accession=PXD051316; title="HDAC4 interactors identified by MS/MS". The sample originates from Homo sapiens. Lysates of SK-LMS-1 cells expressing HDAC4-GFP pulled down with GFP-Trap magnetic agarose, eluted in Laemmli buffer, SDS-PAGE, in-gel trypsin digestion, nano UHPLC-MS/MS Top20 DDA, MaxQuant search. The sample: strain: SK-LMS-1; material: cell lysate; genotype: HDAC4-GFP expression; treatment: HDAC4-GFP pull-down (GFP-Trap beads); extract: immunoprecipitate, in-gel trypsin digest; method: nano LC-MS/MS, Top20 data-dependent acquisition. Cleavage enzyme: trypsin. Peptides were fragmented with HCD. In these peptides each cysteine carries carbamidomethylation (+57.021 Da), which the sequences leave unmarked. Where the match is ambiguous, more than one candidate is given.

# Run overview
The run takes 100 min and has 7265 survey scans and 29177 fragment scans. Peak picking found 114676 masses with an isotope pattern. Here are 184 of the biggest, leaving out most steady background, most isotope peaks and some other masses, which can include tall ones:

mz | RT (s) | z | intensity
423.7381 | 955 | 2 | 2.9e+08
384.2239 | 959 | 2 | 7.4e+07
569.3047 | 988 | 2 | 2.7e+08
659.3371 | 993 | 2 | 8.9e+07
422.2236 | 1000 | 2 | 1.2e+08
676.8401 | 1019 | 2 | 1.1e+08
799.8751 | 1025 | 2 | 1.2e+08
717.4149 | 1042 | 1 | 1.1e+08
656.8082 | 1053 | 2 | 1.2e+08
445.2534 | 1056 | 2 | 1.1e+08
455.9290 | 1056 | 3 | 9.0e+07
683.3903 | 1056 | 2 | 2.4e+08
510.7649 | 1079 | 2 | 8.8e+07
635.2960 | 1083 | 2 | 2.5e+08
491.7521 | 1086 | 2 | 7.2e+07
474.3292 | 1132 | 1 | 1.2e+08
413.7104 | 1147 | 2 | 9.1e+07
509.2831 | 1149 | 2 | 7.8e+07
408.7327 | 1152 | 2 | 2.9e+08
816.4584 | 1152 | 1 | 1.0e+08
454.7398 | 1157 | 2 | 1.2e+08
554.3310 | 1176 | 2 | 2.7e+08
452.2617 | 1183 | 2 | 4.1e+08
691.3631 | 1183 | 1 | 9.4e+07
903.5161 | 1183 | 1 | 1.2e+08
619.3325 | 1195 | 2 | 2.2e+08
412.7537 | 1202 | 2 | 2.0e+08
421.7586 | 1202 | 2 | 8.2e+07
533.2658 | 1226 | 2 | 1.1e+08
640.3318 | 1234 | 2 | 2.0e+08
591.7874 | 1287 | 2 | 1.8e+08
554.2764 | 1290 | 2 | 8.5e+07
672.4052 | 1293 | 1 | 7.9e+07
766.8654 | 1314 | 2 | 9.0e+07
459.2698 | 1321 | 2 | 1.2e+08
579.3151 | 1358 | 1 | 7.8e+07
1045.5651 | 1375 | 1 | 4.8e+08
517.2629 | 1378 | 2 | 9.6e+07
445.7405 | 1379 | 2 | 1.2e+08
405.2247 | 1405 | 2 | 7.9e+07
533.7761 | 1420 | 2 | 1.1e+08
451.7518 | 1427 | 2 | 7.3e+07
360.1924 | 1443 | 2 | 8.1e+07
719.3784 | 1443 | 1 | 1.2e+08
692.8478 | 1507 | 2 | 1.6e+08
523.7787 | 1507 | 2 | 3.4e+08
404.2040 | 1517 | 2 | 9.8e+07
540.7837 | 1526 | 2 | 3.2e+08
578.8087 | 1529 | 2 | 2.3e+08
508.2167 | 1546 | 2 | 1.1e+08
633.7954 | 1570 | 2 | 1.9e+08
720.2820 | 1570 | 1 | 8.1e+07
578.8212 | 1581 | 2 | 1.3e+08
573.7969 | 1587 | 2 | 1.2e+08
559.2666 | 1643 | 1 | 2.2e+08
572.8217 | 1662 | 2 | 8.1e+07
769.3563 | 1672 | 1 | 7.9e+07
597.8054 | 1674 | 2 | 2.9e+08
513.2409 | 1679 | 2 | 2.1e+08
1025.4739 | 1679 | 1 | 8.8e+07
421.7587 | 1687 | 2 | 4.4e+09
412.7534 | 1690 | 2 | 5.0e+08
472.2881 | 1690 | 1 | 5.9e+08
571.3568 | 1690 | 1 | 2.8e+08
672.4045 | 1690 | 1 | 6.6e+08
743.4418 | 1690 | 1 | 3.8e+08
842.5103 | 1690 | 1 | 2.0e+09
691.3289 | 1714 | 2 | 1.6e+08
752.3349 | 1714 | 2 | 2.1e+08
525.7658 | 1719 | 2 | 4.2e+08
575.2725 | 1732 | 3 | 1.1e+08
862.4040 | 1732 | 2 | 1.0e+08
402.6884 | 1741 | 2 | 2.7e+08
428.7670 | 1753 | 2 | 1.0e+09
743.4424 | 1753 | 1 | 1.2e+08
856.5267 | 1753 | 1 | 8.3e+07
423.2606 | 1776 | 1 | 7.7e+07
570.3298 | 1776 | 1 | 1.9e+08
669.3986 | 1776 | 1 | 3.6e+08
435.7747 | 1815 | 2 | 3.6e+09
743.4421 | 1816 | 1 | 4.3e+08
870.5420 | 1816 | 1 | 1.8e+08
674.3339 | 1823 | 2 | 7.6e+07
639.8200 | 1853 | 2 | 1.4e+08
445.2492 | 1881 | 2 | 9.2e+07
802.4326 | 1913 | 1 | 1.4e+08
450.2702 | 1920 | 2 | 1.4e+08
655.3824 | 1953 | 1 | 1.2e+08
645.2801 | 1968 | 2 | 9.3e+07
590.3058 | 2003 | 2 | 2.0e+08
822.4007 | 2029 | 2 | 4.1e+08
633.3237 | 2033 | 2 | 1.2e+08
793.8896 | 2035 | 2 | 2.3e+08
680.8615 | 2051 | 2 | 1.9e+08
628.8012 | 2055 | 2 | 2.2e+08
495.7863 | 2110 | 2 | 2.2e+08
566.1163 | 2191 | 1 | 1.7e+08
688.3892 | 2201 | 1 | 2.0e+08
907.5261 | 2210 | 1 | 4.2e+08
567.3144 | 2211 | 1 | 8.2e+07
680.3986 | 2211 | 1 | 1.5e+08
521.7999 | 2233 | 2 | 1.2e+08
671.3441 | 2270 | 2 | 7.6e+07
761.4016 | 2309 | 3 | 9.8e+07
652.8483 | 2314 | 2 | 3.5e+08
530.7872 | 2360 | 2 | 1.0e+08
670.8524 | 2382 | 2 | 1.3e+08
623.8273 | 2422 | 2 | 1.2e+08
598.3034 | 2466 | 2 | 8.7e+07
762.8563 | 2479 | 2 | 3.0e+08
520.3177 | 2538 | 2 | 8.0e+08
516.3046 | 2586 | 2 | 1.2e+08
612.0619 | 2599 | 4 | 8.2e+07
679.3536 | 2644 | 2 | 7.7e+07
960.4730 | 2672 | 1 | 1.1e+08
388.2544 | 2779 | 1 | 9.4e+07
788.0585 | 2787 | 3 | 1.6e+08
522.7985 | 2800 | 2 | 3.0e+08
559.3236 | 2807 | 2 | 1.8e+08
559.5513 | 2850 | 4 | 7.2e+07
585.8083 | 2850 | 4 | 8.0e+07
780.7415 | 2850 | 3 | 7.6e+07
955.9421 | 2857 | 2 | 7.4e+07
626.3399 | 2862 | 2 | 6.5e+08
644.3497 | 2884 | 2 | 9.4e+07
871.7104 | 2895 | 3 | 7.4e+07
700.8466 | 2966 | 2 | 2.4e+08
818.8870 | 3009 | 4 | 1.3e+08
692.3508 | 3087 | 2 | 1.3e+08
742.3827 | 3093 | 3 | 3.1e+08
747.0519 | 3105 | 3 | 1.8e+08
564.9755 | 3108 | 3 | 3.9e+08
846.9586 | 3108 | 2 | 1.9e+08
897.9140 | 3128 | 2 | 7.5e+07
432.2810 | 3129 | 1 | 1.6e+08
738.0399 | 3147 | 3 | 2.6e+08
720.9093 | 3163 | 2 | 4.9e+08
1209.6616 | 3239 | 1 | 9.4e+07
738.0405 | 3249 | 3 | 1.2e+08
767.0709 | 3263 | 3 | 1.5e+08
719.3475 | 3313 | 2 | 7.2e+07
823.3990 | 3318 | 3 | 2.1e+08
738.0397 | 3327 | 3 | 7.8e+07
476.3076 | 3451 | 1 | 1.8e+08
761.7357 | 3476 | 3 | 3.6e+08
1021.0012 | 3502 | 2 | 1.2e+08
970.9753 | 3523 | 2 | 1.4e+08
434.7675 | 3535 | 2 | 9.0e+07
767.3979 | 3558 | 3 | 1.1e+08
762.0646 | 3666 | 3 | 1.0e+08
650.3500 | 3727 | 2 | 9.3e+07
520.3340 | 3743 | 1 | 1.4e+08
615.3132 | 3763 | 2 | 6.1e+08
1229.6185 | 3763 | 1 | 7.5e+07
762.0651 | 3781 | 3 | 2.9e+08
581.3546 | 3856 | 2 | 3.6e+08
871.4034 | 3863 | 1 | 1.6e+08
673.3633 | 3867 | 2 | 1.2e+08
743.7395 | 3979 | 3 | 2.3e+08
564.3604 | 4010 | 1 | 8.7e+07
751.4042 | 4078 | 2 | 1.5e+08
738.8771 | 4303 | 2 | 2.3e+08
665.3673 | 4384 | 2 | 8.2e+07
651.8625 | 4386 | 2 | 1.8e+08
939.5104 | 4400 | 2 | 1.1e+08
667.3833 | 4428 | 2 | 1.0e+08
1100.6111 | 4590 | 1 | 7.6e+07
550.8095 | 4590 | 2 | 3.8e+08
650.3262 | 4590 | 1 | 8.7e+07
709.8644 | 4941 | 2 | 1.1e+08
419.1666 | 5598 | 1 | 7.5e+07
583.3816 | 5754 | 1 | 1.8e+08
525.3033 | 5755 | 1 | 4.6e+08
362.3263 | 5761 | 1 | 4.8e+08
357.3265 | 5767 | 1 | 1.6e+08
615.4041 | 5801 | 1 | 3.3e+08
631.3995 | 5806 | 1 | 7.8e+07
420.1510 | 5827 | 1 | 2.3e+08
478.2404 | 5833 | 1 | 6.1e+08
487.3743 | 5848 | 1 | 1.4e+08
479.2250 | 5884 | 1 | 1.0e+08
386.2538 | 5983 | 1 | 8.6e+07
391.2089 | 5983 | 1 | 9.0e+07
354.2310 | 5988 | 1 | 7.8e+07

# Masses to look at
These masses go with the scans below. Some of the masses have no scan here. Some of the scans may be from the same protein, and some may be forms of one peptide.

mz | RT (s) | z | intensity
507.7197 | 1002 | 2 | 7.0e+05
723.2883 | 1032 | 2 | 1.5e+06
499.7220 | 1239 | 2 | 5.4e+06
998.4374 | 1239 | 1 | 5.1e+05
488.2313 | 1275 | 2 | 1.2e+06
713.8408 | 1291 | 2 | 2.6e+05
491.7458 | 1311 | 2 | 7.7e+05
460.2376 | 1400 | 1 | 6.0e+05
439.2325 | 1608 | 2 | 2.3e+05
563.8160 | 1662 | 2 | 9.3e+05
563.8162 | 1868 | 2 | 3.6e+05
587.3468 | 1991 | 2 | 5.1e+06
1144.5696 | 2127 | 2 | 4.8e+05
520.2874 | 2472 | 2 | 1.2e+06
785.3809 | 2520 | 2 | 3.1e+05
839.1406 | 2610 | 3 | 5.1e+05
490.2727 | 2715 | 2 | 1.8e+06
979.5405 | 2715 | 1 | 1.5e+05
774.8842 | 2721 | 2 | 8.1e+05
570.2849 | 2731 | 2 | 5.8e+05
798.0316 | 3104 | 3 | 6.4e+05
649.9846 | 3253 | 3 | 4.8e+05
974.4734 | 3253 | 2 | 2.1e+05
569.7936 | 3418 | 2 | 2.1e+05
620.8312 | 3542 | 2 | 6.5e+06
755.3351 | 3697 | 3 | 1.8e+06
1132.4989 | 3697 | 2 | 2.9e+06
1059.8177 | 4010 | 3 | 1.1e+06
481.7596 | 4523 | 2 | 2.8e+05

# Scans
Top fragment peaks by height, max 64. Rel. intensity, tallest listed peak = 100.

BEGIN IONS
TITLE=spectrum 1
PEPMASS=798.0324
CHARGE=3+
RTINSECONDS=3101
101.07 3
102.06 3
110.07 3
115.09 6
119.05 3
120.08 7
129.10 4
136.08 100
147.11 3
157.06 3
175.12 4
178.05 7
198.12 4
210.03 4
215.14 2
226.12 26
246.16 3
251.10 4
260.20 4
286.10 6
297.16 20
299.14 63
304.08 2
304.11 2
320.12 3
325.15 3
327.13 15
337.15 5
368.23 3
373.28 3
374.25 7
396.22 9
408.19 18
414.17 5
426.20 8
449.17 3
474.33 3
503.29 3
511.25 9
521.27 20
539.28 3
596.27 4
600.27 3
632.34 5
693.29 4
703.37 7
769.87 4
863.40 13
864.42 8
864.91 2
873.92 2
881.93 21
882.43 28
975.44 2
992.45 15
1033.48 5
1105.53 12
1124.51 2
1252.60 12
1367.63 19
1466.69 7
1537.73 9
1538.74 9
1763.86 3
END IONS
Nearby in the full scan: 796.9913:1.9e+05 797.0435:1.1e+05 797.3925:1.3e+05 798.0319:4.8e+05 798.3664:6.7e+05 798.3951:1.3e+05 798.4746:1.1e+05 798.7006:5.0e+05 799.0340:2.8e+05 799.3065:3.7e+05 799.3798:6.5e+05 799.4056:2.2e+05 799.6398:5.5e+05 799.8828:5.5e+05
What it could be: {"YYSSEPQAVDFLECAEEARK": "99%"}
Protein: Plasminogen activator inhibitor 2 (SERPINB2, P05120)
Marked peaks: 147.11 [y1], 374.25 [y3], 503.29 [y4], 632.34 [y5], 703.37 [y6], 863.40 [y7], 992.45 [y8], 1105.53 [y9], 1252.60 [y10], 1367.63 [y11], 1466.69 [y12], 1537.73 [y13], 881.93 [y15++], 1033.48 [y18++], 327.13 [b2], 414.17 [b3], 129.10 [y1-H2O], 299.14 [a2], 198.12 [int PQ-CO], 226.12 [int PQ], 251.10 [int YS], 286.10 [int SSE-H2O], 297.16 [int PQA], 304.11 [int SSE], 396.22 [int PQAV], 426.20 [int EPQA], 511.25 [int PQAVD], 101.07 [imm. Q], 102.06 [imm. E], 120.08 [imm. F], 136.08 [imm. Y], 882.43 [y15++ M+1], 1538.74 [y13 M+1]

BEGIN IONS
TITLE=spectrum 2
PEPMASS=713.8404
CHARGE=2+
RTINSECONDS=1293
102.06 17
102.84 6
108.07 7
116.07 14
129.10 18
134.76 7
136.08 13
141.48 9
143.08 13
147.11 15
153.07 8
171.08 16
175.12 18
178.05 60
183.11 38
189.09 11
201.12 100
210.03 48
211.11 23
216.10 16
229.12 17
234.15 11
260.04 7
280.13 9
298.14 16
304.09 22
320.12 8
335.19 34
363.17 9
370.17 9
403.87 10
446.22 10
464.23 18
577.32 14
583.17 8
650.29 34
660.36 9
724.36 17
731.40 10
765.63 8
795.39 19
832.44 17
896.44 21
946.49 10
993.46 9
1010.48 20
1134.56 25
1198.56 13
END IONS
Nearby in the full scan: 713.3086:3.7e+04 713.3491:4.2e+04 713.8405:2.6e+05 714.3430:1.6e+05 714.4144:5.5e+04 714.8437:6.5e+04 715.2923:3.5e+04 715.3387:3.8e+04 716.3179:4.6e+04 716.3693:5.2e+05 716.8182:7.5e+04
What it could be: {"EVSTNTAM(+15.99)IQ(+0.98)TSK": "99%"}
Protein: Keratin, type I cytoskeletal 13 (KRT13, P13646) (or a close relative), a common contaminant
Marked peaks: 147.11 [y1], 234.15 [y2], 335.19 [y3], 464.23 [y4], 577.32 [y5], 724.36 [y6], 795.39 [y7], 896.44 [y8], 1010.48 [y9], 1198.56 [y11], 229.12 [b2], 129.10 [y1-H2O], 446.22 [y4-H2O], 660.36 [y6-CH4SO], 731.40 [y7-CH4SO], 832.44 [y8-CH4SO], 993.46 [y9-NH3], 1134.56 [y11-CH4SO], 211.11 [b2-H2O], 298.14 [b3-H2O], 102.06 [a1], 201.12 [a2], 171.08 [int ST-H2O], 189.09 [int ST], 216.10 [int TN]

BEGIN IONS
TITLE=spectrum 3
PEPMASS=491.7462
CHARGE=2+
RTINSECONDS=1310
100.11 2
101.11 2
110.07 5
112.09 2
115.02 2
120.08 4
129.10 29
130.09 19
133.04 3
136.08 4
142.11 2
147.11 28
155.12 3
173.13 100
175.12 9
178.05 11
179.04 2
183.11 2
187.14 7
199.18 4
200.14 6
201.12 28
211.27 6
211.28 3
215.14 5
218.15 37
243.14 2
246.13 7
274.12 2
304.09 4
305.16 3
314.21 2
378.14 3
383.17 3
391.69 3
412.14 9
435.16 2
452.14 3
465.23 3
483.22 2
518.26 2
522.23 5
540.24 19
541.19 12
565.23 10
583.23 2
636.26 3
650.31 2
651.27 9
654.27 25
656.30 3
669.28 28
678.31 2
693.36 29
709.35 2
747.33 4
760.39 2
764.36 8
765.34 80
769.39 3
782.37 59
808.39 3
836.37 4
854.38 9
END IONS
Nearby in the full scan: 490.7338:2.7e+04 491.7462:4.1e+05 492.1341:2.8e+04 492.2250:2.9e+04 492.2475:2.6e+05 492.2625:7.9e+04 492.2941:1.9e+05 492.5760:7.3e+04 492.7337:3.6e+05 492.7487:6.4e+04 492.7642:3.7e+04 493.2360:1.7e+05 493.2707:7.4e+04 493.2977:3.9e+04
What it could be: {"SLLEGQDAK with a sodium ion in place of a proton (+21.982 Da); the site is not settled": "90%"}
Protein: Keratin, type I cytoskeletal 13 (KRT13, P13646) (or a close relative), a common contaminant
Marked peaks: 147.11 [y1], 218.15 [y2], 518.26 [y5], 669.28 [y6], 782.37 [y7], 391.69 [y7++], 201.12 [b2], 314.21 [b3], 465.23 [b4], 650.31 [b6], 765.34 [b7], 836.37 [b8], 129.10 [y1-H2O], 130.09 [y1-NH3], 200.14 [y2-H2O], 651.27 [y6-H2O], 764.36 [y7-H2O], 183.11 [b2-H2O], 747.33 [b7-H2O], 173.13 [a2], 808.39 [a8], 452.14 [int E(+21.98)GQD], 101.11 [imm. K]

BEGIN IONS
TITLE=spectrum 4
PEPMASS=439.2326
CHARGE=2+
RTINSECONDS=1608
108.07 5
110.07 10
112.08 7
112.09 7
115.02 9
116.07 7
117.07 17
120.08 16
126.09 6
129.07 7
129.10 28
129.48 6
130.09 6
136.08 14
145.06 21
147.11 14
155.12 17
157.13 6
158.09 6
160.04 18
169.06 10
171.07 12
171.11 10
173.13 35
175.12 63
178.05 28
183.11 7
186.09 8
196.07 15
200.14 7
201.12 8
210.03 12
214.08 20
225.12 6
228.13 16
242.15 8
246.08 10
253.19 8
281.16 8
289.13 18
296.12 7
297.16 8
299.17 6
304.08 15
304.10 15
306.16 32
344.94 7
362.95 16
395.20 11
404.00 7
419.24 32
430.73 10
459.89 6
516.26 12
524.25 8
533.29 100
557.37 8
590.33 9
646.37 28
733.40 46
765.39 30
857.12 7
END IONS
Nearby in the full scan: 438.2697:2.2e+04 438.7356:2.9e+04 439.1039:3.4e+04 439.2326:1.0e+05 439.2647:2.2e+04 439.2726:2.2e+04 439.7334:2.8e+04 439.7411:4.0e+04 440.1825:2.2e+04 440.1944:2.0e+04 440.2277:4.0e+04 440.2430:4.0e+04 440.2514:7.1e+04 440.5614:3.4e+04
What it could be: {"GSSLNIMR": "95%"}
Protein: Ketosamine-3-kinase (FN3KRP, Q9HA64)
Marked peaks: 175.12 [y1], 306.16 [y2], 419.24 [y3], 533.29 [y4], 646.37 [y5], 733.40 [y6], 145.06 [b2], 158.09 [y1-NH3], 289.13 [y2-NH3], 516.26 [y4-NH3], 214.08 [b3-H2O], 117.07 [a2], 173.13 [int SL-CO], 183.11 [int SL-H2O], 200.14 [int LN-CO], 201.12 [int SL], 228.13 [int LN], 112.09 [imm. R-NH3]

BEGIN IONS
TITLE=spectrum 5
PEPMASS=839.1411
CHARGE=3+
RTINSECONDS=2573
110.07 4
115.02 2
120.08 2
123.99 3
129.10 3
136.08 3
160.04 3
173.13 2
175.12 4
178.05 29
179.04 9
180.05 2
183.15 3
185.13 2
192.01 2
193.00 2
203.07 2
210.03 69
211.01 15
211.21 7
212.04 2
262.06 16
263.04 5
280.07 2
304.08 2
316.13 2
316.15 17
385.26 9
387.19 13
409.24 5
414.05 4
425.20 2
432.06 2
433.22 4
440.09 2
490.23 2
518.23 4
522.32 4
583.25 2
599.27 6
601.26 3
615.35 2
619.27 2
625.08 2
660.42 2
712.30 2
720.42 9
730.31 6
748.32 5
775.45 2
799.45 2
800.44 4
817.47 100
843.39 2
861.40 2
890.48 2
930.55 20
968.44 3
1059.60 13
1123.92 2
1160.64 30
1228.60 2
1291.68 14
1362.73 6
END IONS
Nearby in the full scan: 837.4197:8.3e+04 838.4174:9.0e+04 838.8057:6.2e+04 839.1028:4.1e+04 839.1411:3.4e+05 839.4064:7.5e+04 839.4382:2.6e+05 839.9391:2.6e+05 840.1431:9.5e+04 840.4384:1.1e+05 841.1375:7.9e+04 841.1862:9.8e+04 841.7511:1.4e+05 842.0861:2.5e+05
What it could be: no peptide assigned

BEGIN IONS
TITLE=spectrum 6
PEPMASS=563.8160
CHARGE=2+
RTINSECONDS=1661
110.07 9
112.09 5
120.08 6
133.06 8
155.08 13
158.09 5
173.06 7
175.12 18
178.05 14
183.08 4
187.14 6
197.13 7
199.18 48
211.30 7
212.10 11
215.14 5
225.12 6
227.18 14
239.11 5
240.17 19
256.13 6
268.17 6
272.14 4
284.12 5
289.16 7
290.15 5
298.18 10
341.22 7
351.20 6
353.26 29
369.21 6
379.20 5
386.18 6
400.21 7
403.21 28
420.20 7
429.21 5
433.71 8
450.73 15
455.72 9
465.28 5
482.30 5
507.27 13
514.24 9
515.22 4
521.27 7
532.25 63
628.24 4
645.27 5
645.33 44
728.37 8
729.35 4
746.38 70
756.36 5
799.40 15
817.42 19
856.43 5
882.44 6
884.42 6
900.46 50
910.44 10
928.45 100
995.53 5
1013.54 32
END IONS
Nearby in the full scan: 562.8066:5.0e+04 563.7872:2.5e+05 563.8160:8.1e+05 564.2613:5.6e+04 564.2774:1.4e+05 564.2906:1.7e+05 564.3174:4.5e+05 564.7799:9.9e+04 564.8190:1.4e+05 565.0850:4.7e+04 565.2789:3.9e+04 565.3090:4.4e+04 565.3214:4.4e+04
What it could be: {"ILT(-18.01)ATIENNR": "90%"}
Protein: Keratin, type I cytoskeletal 13 (KRT13, P13646) (or a close relative), a common contaminant
Marked peaks: 175.12 [y1], 289.16 [y2], 403.21 [y3], 532.25 [y4], 645.33 [y5], 746.38 [y6], 817.42 [y7], 900.46 [y8], 450.73 [y8++], 1013.54 [y9], 507.27 [y9++], 227.18 [b2], 482.30 [b5], 158.09 [y1-NH3], 272.14 [y2-NH3], 386.18 [y3-NH3], 514.24 [y4-H2O], 515.22 [y4-NH3], 728.37 [y6-H2O], 729.35 [y6-NH3], 799.40 [y7-H2O], 400.21 [y7-H2O++], 882.44 [y8-H2O], 995.53 [y9-H2O], 199.18 [a2], 155.08 [int T(-18.01)A], 187.14 [int TI-CO], 197.13 [int LT(-18.01)], 215.14 [int TI], 256.13 [int T(-18.01)AT], 268.17 [int LT(-18.01)A], 369.21 [int LT(-18.01)AT], 112.09 [imm. R-NH3]

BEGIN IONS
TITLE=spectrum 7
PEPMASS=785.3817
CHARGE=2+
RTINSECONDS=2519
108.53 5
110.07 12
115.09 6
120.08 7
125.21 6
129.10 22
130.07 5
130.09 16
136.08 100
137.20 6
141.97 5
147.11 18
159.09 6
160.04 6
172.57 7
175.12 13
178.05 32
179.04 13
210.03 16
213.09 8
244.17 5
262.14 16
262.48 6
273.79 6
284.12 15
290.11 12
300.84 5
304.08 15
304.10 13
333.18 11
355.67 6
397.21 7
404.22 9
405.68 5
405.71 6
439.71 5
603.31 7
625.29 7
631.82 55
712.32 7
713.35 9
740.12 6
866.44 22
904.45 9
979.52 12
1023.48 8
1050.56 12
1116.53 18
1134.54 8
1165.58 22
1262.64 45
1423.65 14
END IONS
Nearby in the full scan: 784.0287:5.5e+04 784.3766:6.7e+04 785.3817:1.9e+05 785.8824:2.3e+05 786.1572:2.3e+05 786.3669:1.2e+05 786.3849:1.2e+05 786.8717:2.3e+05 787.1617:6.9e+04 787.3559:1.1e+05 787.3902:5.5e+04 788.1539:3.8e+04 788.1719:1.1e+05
What it could be: none found

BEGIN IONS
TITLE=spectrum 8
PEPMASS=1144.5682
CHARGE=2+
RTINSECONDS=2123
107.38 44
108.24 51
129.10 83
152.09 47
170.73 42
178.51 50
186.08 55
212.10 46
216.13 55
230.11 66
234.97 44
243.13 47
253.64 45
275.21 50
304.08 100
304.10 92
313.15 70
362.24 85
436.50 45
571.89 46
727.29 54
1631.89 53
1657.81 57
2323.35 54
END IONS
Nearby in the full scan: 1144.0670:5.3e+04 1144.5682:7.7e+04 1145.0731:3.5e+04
What it could be: no peptide assigned

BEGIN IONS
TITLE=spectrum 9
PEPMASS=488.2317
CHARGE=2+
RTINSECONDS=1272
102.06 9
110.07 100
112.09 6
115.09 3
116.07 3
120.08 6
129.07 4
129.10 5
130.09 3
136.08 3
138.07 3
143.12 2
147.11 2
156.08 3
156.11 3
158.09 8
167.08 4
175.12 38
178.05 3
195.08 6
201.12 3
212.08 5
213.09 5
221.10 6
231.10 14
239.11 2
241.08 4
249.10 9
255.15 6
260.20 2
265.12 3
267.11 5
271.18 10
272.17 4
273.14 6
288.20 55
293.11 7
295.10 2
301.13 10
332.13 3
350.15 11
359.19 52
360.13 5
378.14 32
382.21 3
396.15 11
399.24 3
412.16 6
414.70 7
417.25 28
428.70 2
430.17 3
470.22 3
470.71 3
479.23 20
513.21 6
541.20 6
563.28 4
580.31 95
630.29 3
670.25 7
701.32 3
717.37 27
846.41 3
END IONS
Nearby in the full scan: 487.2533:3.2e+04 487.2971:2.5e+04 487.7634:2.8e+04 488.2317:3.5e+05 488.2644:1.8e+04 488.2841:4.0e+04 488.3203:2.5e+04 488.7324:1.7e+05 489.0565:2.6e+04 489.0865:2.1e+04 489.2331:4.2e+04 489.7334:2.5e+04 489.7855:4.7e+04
What it could be: {"EEHYELR": "99%"}
Protein: Plasminogen activator inhibitor 2 (SERPINB2, P05120)
Marked peaks: 175.12 [y1], 288.20 [y2], 417.25 [y3], 580.31 [y4], 717.37 [y5], 359.19 [y5++], 846.41 [y6], 396.15 [b3], 158.09 [y1-NH3], 271.18 [y2-NH3], 399.24 [y3-H2O], 563.28 [y4-NH3], 414.70 [y6-H2O++], 241.08 [b2-H2O], 378.14 [b3-H2O], 541.20 [b4-H2O], 670.25 [b5-H2O], 102.06 [a1], 231.10 [a2], 479.23 [p-H2O++], 239.11 [int EH-CO], 249.10 [int EH-H2O], 265.12 [int YE-CO], 267.11 [int EH], 273.14 [int HY-CO], 293.11 [int YE], 301.13 [int HY], 412.16 [int EHY-H2O], 430.17 [int EHY], 110.07 [imm. H], 112.09 [imm. R-NH3], 136.08 [imm. Y]

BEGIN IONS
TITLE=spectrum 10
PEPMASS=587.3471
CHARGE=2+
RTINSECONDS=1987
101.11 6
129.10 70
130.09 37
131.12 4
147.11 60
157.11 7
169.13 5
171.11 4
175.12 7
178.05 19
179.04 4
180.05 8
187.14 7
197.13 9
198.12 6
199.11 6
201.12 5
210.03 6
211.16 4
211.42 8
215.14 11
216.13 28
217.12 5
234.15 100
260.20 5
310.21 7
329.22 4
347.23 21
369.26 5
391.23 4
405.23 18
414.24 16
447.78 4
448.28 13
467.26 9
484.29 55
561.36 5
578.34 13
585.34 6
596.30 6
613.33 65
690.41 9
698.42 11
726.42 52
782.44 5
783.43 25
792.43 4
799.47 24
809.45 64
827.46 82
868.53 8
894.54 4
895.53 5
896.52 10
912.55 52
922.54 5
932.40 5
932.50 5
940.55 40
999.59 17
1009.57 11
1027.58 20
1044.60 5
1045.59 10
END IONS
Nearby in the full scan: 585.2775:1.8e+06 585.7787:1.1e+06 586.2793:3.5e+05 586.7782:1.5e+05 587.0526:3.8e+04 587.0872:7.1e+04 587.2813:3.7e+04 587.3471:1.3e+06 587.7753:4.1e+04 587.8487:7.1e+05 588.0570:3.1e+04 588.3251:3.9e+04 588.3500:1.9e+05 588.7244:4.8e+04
What it could be: {"RVLDELTLSK": "99%"}
Protein: Keratin, type I cytoskeletal 13 (KRT13, P13646) (or a close relative), a common contaminant
Marked peaks: 147.11 [y1], 234.15 [y2], 347.23 [y3], 448.28 [y4], 561.36 [y5], 690.41 [y6], 369.26 [b3], 484.29 [b4], 613.33 [b5], 726.42 [b6], 827.46 [b7], 414.24 [b7++], 940.55 [b8], 1027.58 [b9], 129.10 [y1-H2O], 130.09 [y1-NH3], 216.13 [y2-H2O], 217.12 [y2-NH3], 329.22 [y3-H2O], 467.26 [b4-NH3], 596.30 [b5-NH3], 809.45 [b7-H2O], 405.23 [b7-H2O++], 922.54 [b8-H2O], 1009.57 [b9-H2O], 585.34 [a5], 698.42 [a6], 799.47 [a7], 912.55 [a8], 999.59 [a9], 578.34 [p-H2O++], 187.14 [int LT-CO], 197.13 [int LT-H2O], 201.12 [int LS], 215.14 [int LT], 101.11 [imm. K]

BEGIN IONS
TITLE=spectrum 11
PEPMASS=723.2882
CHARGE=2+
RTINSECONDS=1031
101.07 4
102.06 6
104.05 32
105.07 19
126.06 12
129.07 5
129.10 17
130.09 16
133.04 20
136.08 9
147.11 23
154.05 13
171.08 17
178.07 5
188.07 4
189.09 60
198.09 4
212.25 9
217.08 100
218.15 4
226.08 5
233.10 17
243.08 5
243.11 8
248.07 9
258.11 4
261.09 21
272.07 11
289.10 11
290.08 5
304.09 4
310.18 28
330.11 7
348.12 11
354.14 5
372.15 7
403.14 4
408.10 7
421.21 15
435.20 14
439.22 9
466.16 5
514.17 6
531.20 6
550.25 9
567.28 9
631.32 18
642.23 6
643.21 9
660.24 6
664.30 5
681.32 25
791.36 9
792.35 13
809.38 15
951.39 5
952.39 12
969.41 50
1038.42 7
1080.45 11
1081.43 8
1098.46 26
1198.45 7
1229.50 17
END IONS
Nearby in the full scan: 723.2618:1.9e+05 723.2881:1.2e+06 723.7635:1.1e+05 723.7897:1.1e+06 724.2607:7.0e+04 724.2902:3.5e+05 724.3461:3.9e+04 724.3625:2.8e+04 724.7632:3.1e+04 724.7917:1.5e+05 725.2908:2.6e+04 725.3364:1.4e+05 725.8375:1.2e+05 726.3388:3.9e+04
What it could be: {"SEMECQNQEYK": "99%"}
Protein: Keratin, type I cytoskeletal 13 (KRT13, P13646) (or a close relative), a common contaminant
Marked peaks: 147.11 [y1], 310.18 [y2], 439.22 [y3], 567.28 [y4], 681.32 [y5], 809.38 [y6], 969.41 [y7], 1098.46 [y8], 1229.50 [y9], 217.08 [b2], 348.12 [b3], 129.10 [y1-H2O], 130.09 [y1-NH3], 421.21 [y3-H2O], 550.25 [y4-NH3], 664.30 [y5-NH3], 792.35 [y6-NH3], 952.39 [y7-NH3], 1080.45 [y8-H2O], 1081.43 [y8-NH3], 330.11 [b3-H2O], 189.09 [a2], 233.10 [int EM-CO], 243.08 [int EM-H2O], 243.11 [int QN], 258.11 [int QE], 261.09 [int EM], 272.07 [int EC-H2O], 289.10 [int CQ], 290.08 [int EC], 354.14 [int NQE-H2O], 372.15 [int NQE], 403.14 [int CQN], 531.20 [int CQNQ], 101.07 [imm. Q], 102.06 [imm. E], 104.05 [imm. M], 133.04 [imm. C(cam)], 136.08 [imm. Y]
Probably co-isolated: SCCSCCPVGCAK (2+), giving 218.15 [y2], 248.07 [b2], 408.10 [b3], 435.20 [y4], 631.32 [y6], 951.39 [y8], 1038.42 [y9], 1198.45 [y10]

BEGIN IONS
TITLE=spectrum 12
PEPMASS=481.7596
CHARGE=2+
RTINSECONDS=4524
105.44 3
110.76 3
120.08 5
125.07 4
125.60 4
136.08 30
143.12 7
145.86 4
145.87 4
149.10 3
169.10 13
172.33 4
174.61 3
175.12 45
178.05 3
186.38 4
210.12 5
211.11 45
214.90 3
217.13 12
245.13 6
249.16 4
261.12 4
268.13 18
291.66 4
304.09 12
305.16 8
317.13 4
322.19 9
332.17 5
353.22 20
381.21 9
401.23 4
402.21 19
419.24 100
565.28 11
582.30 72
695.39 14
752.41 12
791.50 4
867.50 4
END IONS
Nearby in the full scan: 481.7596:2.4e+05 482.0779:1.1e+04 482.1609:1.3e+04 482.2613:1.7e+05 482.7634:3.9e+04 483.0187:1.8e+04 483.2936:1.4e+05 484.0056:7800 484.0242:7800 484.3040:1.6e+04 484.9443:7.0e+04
What it could be: {"LN(-17.03)GLYPFR": "75%"}
Protein: Plasminogen activator inhibitor 2 (SERPINB2, P05120), if the peptide is right
Marked peaks: 175.12 [y1], 322.19 [y2], 419.24 [y3], 582.30 [y4], 291.66 [y4++], 695.39 [y5], 752.41 [y6], 211.11 [b2], 268.13 [b3], 381.21 [b4], 305.16 [y2-NH3], 401.23 [y3-H2O], 402.21 [y3-NH3], 565.28 [y4-NH3], 353.22 [a4], 217.13 [int PF-CO], 245.13 [int PF], 261.12 [int YP], 120.08 [imm. F], 136.08 [imm. Y]

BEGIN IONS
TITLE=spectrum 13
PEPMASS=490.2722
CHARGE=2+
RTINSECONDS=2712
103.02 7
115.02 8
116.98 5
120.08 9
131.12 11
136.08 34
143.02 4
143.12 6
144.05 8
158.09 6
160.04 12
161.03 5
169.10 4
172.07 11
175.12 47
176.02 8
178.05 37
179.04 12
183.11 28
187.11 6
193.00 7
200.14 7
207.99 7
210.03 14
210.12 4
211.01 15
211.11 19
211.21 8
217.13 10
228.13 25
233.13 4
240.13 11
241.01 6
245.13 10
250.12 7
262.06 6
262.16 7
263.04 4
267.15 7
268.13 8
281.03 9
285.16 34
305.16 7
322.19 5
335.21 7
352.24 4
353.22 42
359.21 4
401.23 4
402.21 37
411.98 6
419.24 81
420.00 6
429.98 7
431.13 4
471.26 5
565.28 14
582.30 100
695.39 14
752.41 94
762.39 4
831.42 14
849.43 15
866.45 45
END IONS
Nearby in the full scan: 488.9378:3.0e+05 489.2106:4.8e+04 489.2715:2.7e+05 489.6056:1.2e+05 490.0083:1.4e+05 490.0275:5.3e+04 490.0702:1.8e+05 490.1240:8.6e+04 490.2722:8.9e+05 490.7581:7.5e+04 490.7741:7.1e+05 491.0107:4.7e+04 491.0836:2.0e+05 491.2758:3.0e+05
What it could be: {"LNGLYPFR": "99%"}
Protein: Plasminogen activator inhibitor 2 (SERPINB2, P05120)
Marked peaks: 175.12 [y1], 322.19 [y2], 419.24 [y3], 582.30 [y4], 695.39 [y5], 752.41 [y6], 866.45 [y7], 228.13 [b2], 285.16 [b3], 158.09 [y1-NH3], 305.16 [y2-NH3], 401.23 [y3-H2O], 402.21 [y3-NH3], 565.28 [y4-NH3], 849.43 [y7-NH3], 210.12 [b2-H2O], 211.11 [b2-NH3], 267.15 [b3-H2O], 268.13 [b3-NH3], 200.14 [a2], 172.07 [int NG], 217.13 [int PF-CO], 245.13 [int PF], 120.08 [imm. F], 136.08 [imm. Y]

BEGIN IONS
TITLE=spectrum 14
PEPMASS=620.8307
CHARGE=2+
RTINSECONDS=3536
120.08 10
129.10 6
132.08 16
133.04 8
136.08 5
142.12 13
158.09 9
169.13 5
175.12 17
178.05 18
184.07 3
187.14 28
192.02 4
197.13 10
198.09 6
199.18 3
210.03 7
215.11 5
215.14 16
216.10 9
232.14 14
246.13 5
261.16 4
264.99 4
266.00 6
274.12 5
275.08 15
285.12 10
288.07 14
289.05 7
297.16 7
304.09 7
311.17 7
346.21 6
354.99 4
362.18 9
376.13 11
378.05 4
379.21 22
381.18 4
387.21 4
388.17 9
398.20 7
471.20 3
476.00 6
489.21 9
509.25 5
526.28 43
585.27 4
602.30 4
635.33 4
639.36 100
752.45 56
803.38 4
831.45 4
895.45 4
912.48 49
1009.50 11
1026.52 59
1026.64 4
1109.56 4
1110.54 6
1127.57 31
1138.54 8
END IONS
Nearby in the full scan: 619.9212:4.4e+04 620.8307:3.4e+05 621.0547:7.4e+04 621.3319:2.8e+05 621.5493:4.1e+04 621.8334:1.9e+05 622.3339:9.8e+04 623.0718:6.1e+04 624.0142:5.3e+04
What it could be: {"ITNCILFFGR": "99%"}
Protein: Plasminogen activator inhibitor 2 (SERPINB2, P05120)
Marked peaks: 175.12 [y1], 232.14 [y2], 379.21 [y3], 526.28 [y4], 639.36 [y5], 752.45 [y6], 912.48 [y7], 1026.52 [y8], 1127.57 [y9], 215.14 [b2], 489.21 [b4], 602.30 [b5], 158.09 [y1-NH3], 215.11 [y2-NH3], 362.18 [y3-NH3], 509.25 [y4-NH3], 895.45 [y7-NH3], 1009.50 [y8-NH3], 1109.56 [y9-H2O], 1110.54 [y9-NH3], 197.13 [b2-H2O], 311.17 [b3-H2O], 471.20 [b4-H2O], 585.27 [b5-NH3], 187.14 [a2], 198.09 [int TN-H2O], 216.10 [int TN], 246.13 [int CI-CO], 261.16 [int LF], 274.12 [int CI], 275.08 [int NC], 376.13 [int TNC], 387.21 [int CIL], 388.17 [int NCI], 120.08 [imm. F], 133.04 [imm. C(cam)]

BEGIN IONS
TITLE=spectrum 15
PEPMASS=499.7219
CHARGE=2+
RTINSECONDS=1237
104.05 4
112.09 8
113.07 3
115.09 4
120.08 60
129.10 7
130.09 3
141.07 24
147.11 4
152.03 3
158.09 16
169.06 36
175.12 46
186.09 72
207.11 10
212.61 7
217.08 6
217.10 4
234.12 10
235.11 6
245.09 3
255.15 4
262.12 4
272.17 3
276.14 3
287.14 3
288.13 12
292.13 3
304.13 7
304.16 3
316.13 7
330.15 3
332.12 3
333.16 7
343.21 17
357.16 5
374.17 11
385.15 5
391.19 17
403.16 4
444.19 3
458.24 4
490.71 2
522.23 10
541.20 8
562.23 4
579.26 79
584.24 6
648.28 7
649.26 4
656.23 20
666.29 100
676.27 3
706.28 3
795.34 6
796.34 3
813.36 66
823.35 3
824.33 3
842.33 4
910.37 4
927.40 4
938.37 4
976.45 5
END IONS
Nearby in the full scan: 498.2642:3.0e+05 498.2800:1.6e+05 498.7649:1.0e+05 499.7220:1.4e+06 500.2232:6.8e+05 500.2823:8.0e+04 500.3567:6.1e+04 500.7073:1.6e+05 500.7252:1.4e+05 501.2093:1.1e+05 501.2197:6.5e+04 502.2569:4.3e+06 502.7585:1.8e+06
What it could be: {"ANFSGMSER": "99%"}
Protein: Plasminogen activator inhibitor 2 (SERPINB2, P05120)
Marked peaks: 175.12 [y1], 304.16 [y2], 391.19 [y3], 522.23 [y4], 579.26 [y5], 666.29 [y6], 813.36 [y7], 927.40 [y8], 186.09 [b2], 333.16 [b3], 824.33 [b8], 287.14 [y2-NH3], 374.17 [y3-NH3], 562.23 [y5-NH3], 648.28 [y6-H2O], 649.26 [y6-NH3], 795.34 [y7-H2O], 796.34 [y7-NH3], 910.37 [y8-NH3], 169.06 [b2-NH3], 316.13 [b3-NH3], 403.16 [b4-NH3], 158.09 [a2], 490.71 [p-H2O++], 207.11 [int FS-CO], 217.08 [int SE], 217.10 [int FS-H2O], 234.12 [int NF-CO], 235.11 [int FS], 262.12 [int NF], 292.13 [int FSG], 104.05 [imm. M], 112.09 [imm. R-NH3], 120.08 [imm. F]

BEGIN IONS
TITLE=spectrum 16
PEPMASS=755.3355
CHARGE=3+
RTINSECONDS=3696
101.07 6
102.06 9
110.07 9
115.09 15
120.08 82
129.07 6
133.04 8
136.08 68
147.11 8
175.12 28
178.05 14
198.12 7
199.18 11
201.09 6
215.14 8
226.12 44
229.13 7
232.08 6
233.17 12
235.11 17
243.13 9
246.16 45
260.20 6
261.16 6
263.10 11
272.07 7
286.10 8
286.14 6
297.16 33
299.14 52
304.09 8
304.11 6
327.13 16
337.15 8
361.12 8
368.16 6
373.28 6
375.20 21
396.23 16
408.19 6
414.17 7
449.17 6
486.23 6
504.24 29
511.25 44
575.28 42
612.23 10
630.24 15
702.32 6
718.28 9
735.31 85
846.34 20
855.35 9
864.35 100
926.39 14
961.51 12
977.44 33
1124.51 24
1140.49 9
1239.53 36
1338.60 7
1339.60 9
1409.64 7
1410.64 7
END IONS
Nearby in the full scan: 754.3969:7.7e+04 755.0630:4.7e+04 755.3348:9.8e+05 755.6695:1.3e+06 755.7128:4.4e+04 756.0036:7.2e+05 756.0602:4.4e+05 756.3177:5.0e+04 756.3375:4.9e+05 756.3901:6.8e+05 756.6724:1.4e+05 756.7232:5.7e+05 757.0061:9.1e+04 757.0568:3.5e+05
Relative to scan 1, this peptide measures about 128.09 Da lighter. Recurring here: that scan's b2 and b3. Shifted by that mass: scan 1's y3 to 246.16 (y2 here), y4 to 375.20 (y3 here), y5 to 504.24 (y4 here), y6 to 575.28 (y5 here), y7 to 735.31 (y6 here).
What it could be: {"YYSSEPQAVDFLECAEEAR": "99%"}
Protein: Plasminogen activator inhibitor 2 (SERPINB2, P05120)
Marked peaks: 175.12 [y1], 246.16 [y2], 375.20 [y3], 504.24 [y4], 575.28 [y5], 735.31 [y6], 368.16 [y6++], 864.35 [y7], 977.44 [y8], 1124.51 [y9], 1239.53 [y10], 1338.60 [y11], 1409.64 [y12], 327.13 [b2], 414.17 [b3], 630.24 [b5], 855.35 [b7], 926.39 [b8], 1140.49 [b10], 229.13 [y2-NH3], 486.23 [y4-H2O], 718.28 [y6-NH3], 846.34 [y7-H2O], 612.23 [b5-H2O], 299.14 [a2], 198.12 [int PQ-CO], 201.09 [int AE], 215.14 [int LE-CO], 226.12 [int PQ], 232.08 [int CA], 233.17 [int FL-CO], 235.11 [int DF-CO], 243.13 [int LE], 261.16 [int FL], 263.10 [int DF], 286.10 [int SSE-H2O], 286.14 [int AVD], 297.16 [int PQA], 304.11 [int SSE], 361.12 [int ECA], 396.23 [int PQAV], 511.25 [int PQAVD], 101.07 [imm. Q], 102.06 [imm. E], 120.08 [imm. F], 133.04 [imm. C(cam)], 136.08 [imm. Y], 1339.60 [y11 M+1], 1410.64 [y12 M+1]

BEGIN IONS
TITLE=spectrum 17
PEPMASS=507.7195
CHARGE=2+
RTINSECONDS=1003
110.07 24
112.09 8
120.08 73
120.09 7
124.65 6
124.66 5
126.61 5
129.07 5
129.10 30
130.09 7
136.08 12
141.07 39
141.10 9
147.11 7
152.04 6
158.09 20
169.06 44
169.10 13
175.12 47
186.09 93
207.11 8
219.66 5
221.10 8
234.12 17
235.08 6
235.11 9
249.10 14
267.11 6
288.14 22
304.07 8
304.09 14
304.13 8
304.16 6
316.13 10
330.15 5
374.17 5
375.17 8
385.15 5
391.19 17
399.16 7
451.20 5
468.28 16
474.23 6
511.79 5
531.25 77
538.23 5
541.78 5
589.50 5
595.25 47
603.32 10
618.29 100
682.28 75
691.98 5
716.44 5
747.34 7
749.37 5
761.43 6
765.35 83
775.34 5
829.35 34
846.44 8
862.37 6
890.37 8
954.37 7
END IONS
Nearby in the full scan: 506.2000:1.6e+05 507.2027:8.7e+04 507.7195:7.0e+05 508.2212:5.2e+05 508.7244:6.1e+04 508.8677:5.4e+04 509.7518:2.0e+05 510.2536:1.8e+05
Against scan 15, the neutral mass is about 16.00 Da heavier. Recurring here: scan 15's b2, y1, y2 and y3. Moved by the same mass: scan 15's y4 to 538.23, y5 to 595.25, y6 to 682.28, y7 to 829.35.
What it could be: {"ANFSGM(+15.99)SER": "99%"}
Protein: Plasminogen activator inhibitor 2 (SERPINB2, P05120)
Marked peaks: 175.12 [y1], 304.16 [y2], 391.19 [y3], 538.23 [y4], 595.25 [y5], 682.28 [y6], 829.35 [y7], 186.09 [b2], 374.17 [y3-NH3], 474.23 [y4-CH4SO], 531.25 [y5-CH4SO], 618.29 [y6-CH4SO], 765.35 [y7-CH4SO], 169.06 [b2-NH3], 316.13 [b3-NH3], 158.09 [a2], 207.11 [int FS-CO], 235.11 [int FS], 112.09 [imm. R-NH3], 120.08 [imm. F]

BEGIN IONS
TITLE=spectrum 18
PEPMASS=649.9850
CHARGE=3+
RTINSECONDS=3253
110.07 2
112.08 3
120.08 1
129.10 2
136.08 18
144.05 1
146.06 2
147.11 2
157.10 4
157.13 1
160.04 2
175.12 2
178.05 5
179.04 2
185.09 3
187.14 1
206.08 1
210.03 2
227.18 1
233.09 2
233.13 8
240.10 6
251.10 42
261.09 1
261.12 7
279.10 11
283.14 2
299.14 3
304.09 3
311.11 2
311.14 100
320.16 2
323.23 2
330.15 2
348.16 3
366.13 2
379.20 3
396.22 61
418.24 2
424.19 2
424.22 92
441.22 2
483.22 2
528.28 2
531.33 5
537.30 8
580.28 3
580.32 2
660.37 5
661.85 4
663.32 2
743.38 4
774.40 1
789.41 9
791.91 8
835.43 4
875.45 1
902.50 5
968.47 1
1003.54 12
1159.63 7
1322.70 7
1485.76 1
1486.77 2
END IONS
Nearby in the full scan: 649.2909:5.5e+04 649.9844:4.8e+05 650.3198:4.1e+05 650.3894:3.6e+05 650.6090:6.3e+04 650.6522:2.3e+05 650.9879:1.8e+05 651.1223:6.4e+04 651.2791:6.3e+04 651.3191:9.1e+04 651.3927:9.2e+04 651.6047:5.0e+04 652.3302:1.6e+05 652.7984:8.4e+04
What it could be: {"DYSPYYK(+27.99)TIEELRDK": "90%"}
Protein: Keratin, type I cytoskeletal 13 (KRT13, P13646) (or a close relative), a common contaminant
Marked peaks: 147.11 [y1], 418.24 [y3], 531.33 [y4], 660.37 [y5], 789.41 [y6], 902.50 [y7], 1003.54 [y8], 1159.63 [y9], 580.32 [y9++], 1322.70 [y10], 661.85 [y10++], 1485.76 [y11], 743.38 [y11++], 791.91 [y12++], 528.28 [y12+++], 835.43 [y13++], 279.10 [b2], 366.13 [b3], 129.10 [y1-H2O], 261.09 [b2-H2O], 251.10 [a2], 330.15 [int YSP-H2O], 348.16 [int YSP], 483.22 [int YYK(+27.99)], 580.28 [int PYYK(+27.99)], 136.08 [imm. Y]

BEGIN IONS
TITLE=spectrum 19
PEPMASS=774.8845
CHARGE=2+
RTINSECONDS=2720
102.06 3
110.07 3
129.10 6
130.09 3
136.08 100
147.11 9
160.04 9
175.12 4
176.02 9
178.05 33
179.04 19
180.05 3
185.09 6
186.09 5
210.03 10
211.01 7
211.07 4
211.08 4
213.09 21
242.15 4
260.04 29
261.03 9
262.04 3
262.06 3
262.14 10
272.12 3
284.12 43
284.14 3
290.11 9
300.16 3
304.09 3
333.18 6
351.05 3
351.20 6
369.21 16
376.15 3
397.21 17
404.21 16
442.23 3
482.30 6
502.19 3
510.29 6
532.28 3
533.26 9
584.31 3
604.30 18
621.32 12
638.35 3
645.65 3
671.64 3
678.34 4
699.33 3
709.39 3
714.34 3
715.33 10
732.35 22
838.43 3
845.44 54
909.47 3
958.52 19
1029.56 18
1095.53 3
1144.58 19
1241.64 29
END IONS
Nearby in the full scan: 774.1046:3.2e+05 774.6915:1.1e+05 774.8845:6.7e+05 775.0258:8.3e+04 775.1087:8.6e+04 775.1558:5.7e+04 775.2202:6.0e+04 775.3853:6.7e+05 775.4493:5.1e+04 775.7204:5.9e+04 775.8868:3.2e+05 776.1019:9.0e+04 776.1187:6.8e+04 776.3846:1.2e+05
What it could be: {"GSYPDAILQAQ(+0.98)AADK": "99%"}
Protein: Plasminogen activator inhibitor 2 (SERPINB2, P05120)
Marked peaks: 147.11 [y1], 262.14 [y2], 333.18 [y3], 404.21 [y4], 533.26 [y5], 604.30 [y6], 732.35 [y7], 845.44 [y8], 958.52 [y9], 1029.56 [y10], 1144.58 [y11], 1241.64 [y12], 621.32 [y12++], 129.10 [y1-H2O], 130.09 [y1-NH3], 714.34 [y7-H2O], 715.33 [y7-NH3], 290.11 [b3-H2O], 502.19 [b5-H2O], 185.09 [int PD-CO], 213.09 [int PD], 242.15 [int LQ], 272.12 [int AQ(+0.98)A], 284.12 [int PDA], 300.16 [int DAI], 376.15 [int YPD], 397.21 [int PDAI], 442.23 [int LQAQ(+0.98)], 510.29 [int PDAIL], 638.35 [int PDAILQ], 136.08 [imm. Y]

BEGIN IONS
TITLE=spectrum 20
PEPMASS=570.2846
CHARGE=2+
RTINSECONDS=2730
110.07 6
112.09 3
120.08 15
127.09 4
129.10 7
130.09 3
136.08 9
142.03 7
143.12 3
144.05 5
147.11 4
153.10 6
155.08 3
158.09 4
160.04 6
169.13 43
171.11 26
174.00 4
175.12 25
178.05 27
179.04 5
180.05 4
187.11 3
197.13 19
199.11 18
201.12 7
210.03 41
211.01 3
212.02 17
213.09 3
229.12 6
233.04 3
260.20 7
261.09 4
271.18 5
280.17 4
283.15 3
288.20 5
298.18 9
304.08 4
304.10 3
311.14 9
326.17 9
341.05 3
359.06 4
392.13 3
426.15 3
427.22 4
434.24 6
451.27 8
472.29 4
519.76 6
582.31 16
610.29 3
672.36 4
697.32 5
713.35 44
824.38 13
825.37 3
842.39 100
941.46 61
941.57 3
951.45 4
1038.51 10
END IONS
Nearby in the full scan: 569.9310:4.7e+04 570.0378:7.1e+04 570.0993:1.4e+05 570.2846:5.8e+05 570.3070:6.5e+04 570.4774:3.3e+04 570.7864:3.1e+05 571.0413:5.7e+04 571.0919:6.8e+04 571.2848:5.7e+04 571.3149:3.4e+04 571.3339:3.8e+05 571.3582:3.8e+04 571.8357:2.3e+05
What it could be: {"TPVQ(+0.98)MMYLR": "99%"}
Protein: Plasminogen activator inhibitor 2 (SERPINB2, P05120)
Marked peaks: 175.12 [y1], 288.20 [y2], 451.27 [y3], 582.31 [y4], 713.35 [y5], 842.39 [y6], 941.46 [y7], 1038.51 [y8], 519.76 [y8++], 199.11 [b2], 298.18 [b3], 427.22 [b4], 158.09 [y1-NH3], 271.18 [y2-NH3], 434.24 [y3-NH3], 283.15 [y4-NH3++], 825.37 [y6-NH3], 280.17 [b3-H2O], 171.11 [a2], 169.13 [int PV-CO], 197.13 [int PV], 201.12 [int VQ(+0.98)-CO], 229.12 [int VQ(+0.98)], 261.09 [int Q(+0.98)M], 326.17 [int PVQ(+0.98)], 392.13 [int Q(+0.98)MM], 426.15 [int MMY], 112.09 [imm. R-NH3], 136.08 [imm. Y]

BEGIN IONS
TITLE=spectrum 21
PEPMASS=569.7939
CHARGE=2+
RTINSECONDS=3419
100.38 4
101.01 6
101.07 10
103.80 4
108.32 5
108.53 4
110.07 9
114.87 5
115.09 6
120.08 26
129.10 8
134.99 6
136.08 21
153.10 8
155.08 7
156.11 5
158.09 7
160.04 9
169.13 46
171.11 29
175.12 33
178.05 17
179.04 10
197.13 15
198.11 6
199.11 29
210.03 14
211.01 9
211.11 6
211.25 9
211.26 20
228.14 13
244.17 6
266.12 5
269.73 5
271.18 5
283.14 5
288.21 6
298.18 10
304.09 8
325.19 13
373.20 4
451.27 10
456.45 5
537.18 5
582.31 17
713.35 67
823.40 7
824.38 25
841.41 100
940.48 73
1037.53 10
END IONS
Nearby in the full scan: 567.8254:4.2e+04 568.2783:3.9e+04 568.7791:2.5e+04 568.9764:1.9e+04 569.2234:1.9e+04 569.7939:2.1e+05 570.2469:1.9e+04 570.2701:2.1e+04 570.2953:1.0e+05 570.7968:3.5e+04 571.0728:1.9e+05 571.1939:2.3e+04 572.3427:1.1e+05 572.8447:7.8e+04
Relative to scan 20, this peptide measures about 0.98 Da lighter. The peaks in common include that scan's b2, b3, y1, y2, y3, y4 and y5. Moved by the same mass: that scan's y6 to 841.41, y7 to 940.48, y8 to 1037.53.
What it could be: {"TPVQMMYLR": "99%"}
Protein: Plasminogen activator inhibitor 2 (SERPINB2, P05120)
Marked peaks: 175.12 [y1], 288.21 [y2], 451.27 [y3], 582.31 [y4], 713.35 [y5], 841.41 [y6], 940.48 [y7], 1037.53 [y8], 199.11 [b2], 298.18 [b3], 158.09 [y1-NH3], 271.18 [y2-NH3], 283.14 [y4-NH3++], 824.38 [y6-NH3], 171.11 [a2], 169.13 [int PV-CO], 197.13 [int PV], 228.14 [int VQ], 325.19 [int PVQ], 101.07 [imm. Q], 136.08 [imm. Y]

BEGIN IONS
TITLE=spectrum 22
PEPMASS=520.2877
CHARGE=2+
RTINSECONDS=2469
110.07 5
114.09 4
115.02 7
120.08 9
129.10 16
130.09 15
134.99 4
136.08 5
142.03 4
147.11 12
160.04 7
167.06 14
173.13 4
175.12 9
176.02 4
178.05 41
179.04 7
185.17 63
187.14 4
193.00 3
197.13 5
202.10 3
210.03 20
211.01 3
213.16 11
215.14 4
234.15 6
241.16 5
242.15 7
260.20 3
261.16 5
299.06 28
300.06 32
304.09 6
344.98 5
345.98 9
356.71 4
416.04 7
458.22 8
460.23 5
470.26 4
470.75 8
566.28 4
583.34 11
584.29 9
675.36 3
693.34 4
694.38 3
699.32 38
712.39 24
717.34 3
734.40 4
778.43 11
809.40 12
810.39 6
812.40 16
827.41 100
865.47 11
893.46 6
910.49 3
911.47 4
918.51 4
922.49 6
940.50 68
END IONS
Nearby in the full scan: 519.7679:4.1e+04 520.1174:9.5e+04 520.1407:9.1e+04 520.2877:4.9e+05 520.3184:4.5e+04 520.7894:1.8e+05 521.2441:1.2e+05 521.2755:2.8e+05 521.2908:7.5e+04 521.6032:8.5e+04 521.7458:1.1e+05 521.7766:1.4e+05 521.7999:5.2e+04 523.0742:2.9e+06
What it could be: no peptide assigned

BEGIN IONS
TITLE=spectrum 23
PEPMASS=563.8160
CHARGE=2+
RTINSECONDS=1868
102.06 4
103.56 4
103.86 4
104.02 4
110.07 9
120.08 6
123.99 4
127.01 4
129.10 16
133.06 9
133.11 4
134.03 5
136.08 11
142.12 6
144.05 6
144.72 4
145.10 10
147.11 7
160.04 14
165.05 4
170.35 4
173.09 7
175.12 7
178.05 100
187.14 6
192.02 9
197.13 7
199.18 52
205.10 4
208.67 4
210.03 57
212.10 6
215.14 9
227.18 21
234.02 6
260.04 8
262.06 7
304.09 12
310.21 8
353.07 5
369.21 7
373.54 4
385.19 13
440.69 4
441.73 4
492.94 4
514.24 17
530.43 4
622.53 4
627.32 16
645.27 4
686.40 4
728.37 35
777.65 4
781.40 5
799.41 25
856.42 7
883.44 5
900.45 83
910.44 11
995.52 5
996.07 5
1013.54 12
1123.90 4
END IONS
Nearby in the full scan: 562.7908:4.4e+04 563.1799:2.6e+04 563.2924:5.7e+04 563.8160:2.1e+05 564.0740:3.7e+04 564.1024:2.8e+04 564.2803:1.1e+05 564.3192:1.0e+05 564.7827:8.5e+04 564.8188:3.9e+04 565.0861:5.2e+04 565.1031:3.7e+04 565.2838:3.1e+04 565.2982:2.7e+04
What it could be: {"ILTATIE(-18.01)NNR": "30%"}
Protein: Keratin, type I cytoskeletal 13 (KRT13, P13646) (or a close relative), a common contaminant, if the peptide is right
Marked peaks: 175.12 [y1], 514.24 [y4], 627.32 [y5], 728.37 [y6], 799.41 [y7], 900.45 [y8], 1013.54 [y9], 227.18 [b2], 385.19 [y3-H2O], 781.40 [y7-H2O], 441.73 [y8-H2O++], 995.52 [y9-H2O], 310.21 [b3-H2O], 199.18 [a2]

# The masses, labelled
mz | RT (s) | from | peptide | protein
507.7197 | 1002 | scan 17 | ANFSGM(+15.99)SER | SERPINB2
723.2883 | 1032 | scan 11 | SEMECQNQEYK | KRT13 (or a close relative), a contaminant
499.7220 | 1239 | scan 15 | ANFSGMSER | SERPINB2
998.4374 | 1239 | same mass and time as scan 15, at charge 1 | ANFSGMSER | SERPINB2
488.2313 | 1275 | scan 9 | EEHYELR | SERPINB2
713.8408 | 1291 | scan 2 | EVSTNTAM(+15.99)IQ(+0.98)TSK | KRT13 (or a close relative), a contaminant
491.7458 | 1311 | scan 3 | SLLEGQDAK + a sodium ion in place of a proton (+21.982 Da) (site open) | KRT13 (or a close relative), a contaminant
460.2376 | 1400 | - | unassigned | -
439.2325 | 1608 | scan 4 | GSSLNIMR | FN3KRP
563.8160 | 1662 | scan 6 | ILT(-18.01)ATIENNR | KRT13 (or a close relative), a contaminant
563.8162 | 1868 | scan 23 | ILTATIE(-18.01)NNR (only a guess) | KRT13 (or a close relative), a contaminant, if the peptide is right
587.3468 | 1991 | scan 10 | RVLDELTLSK | KRT13 (or a close relative), a contaminant
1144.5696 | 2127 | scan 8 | unassigned | -
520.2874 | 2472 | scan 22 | unassigned | -
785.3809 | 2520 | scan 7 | unassigned | -
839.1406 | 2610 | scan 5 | unassigned | -
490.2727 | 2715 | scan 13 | LNGLYPFR | SERPINB2
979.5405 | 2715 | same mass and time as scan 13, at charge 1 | LNGLYPFR | SERPINB2
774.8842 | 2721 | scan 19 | GSYPDAILQAQ(+0.98)AADK | SERPINB2
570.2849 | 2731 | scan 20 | TPVQ(+0.98)MMYLR | SERPINB2
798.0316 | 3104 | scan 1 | YYSSEPQAVDFLECAEEARK | SERPINB2
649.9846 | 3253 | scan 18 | DYSPYYK(+27.99)TIEELRDK | KRT13 (or a close relative), a contaminant
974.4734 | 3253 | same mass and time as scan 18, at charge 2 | DYSPYYK(+27.99)TIEELRDK | KRT13 (or a close relative), a contaminant
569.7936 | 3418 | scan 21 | TPVQMMYLR | SERPINB2
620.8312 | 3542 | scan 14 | ITNCILFFGR | SERPINB2
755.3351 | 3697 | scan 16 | YYSSEPQAVDFLECAEEAR | SERPINB2
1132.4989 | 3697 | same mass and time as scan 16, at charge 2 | YYSSEPQAVDFLECAEEAR | SERPINB2
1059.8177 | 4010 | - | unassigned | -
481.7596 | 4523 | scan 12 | LN(-17.03)GLYPFR (uncertain) | SERPINB2, if the peptide is right

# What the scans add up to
- Scans 1, 9, 13, 14, 15, 16, 17, 19, 20 and 21: 8 peptides of Plasminogen activator inhibitor 2 (SERPINB2, P05120). These scans cover residues 88-102, 148-167, 216-223, 230-238, 315-321, 338-346 and 402-411 of its 415 residues. Scan 12 may belong here too.
- Scans 2, 3, 6, 10, 11 and 18: 6 peptides of Keratin, type I cytoskeletal 13 (KRT13, P13646), a common contaminant. These scans cover residues 151-175, 213-222, 306-318, 379-389 and 407-415 of its 458 residues. 1 of the peptides could also come from a close relative. Scan 23 may belong here too.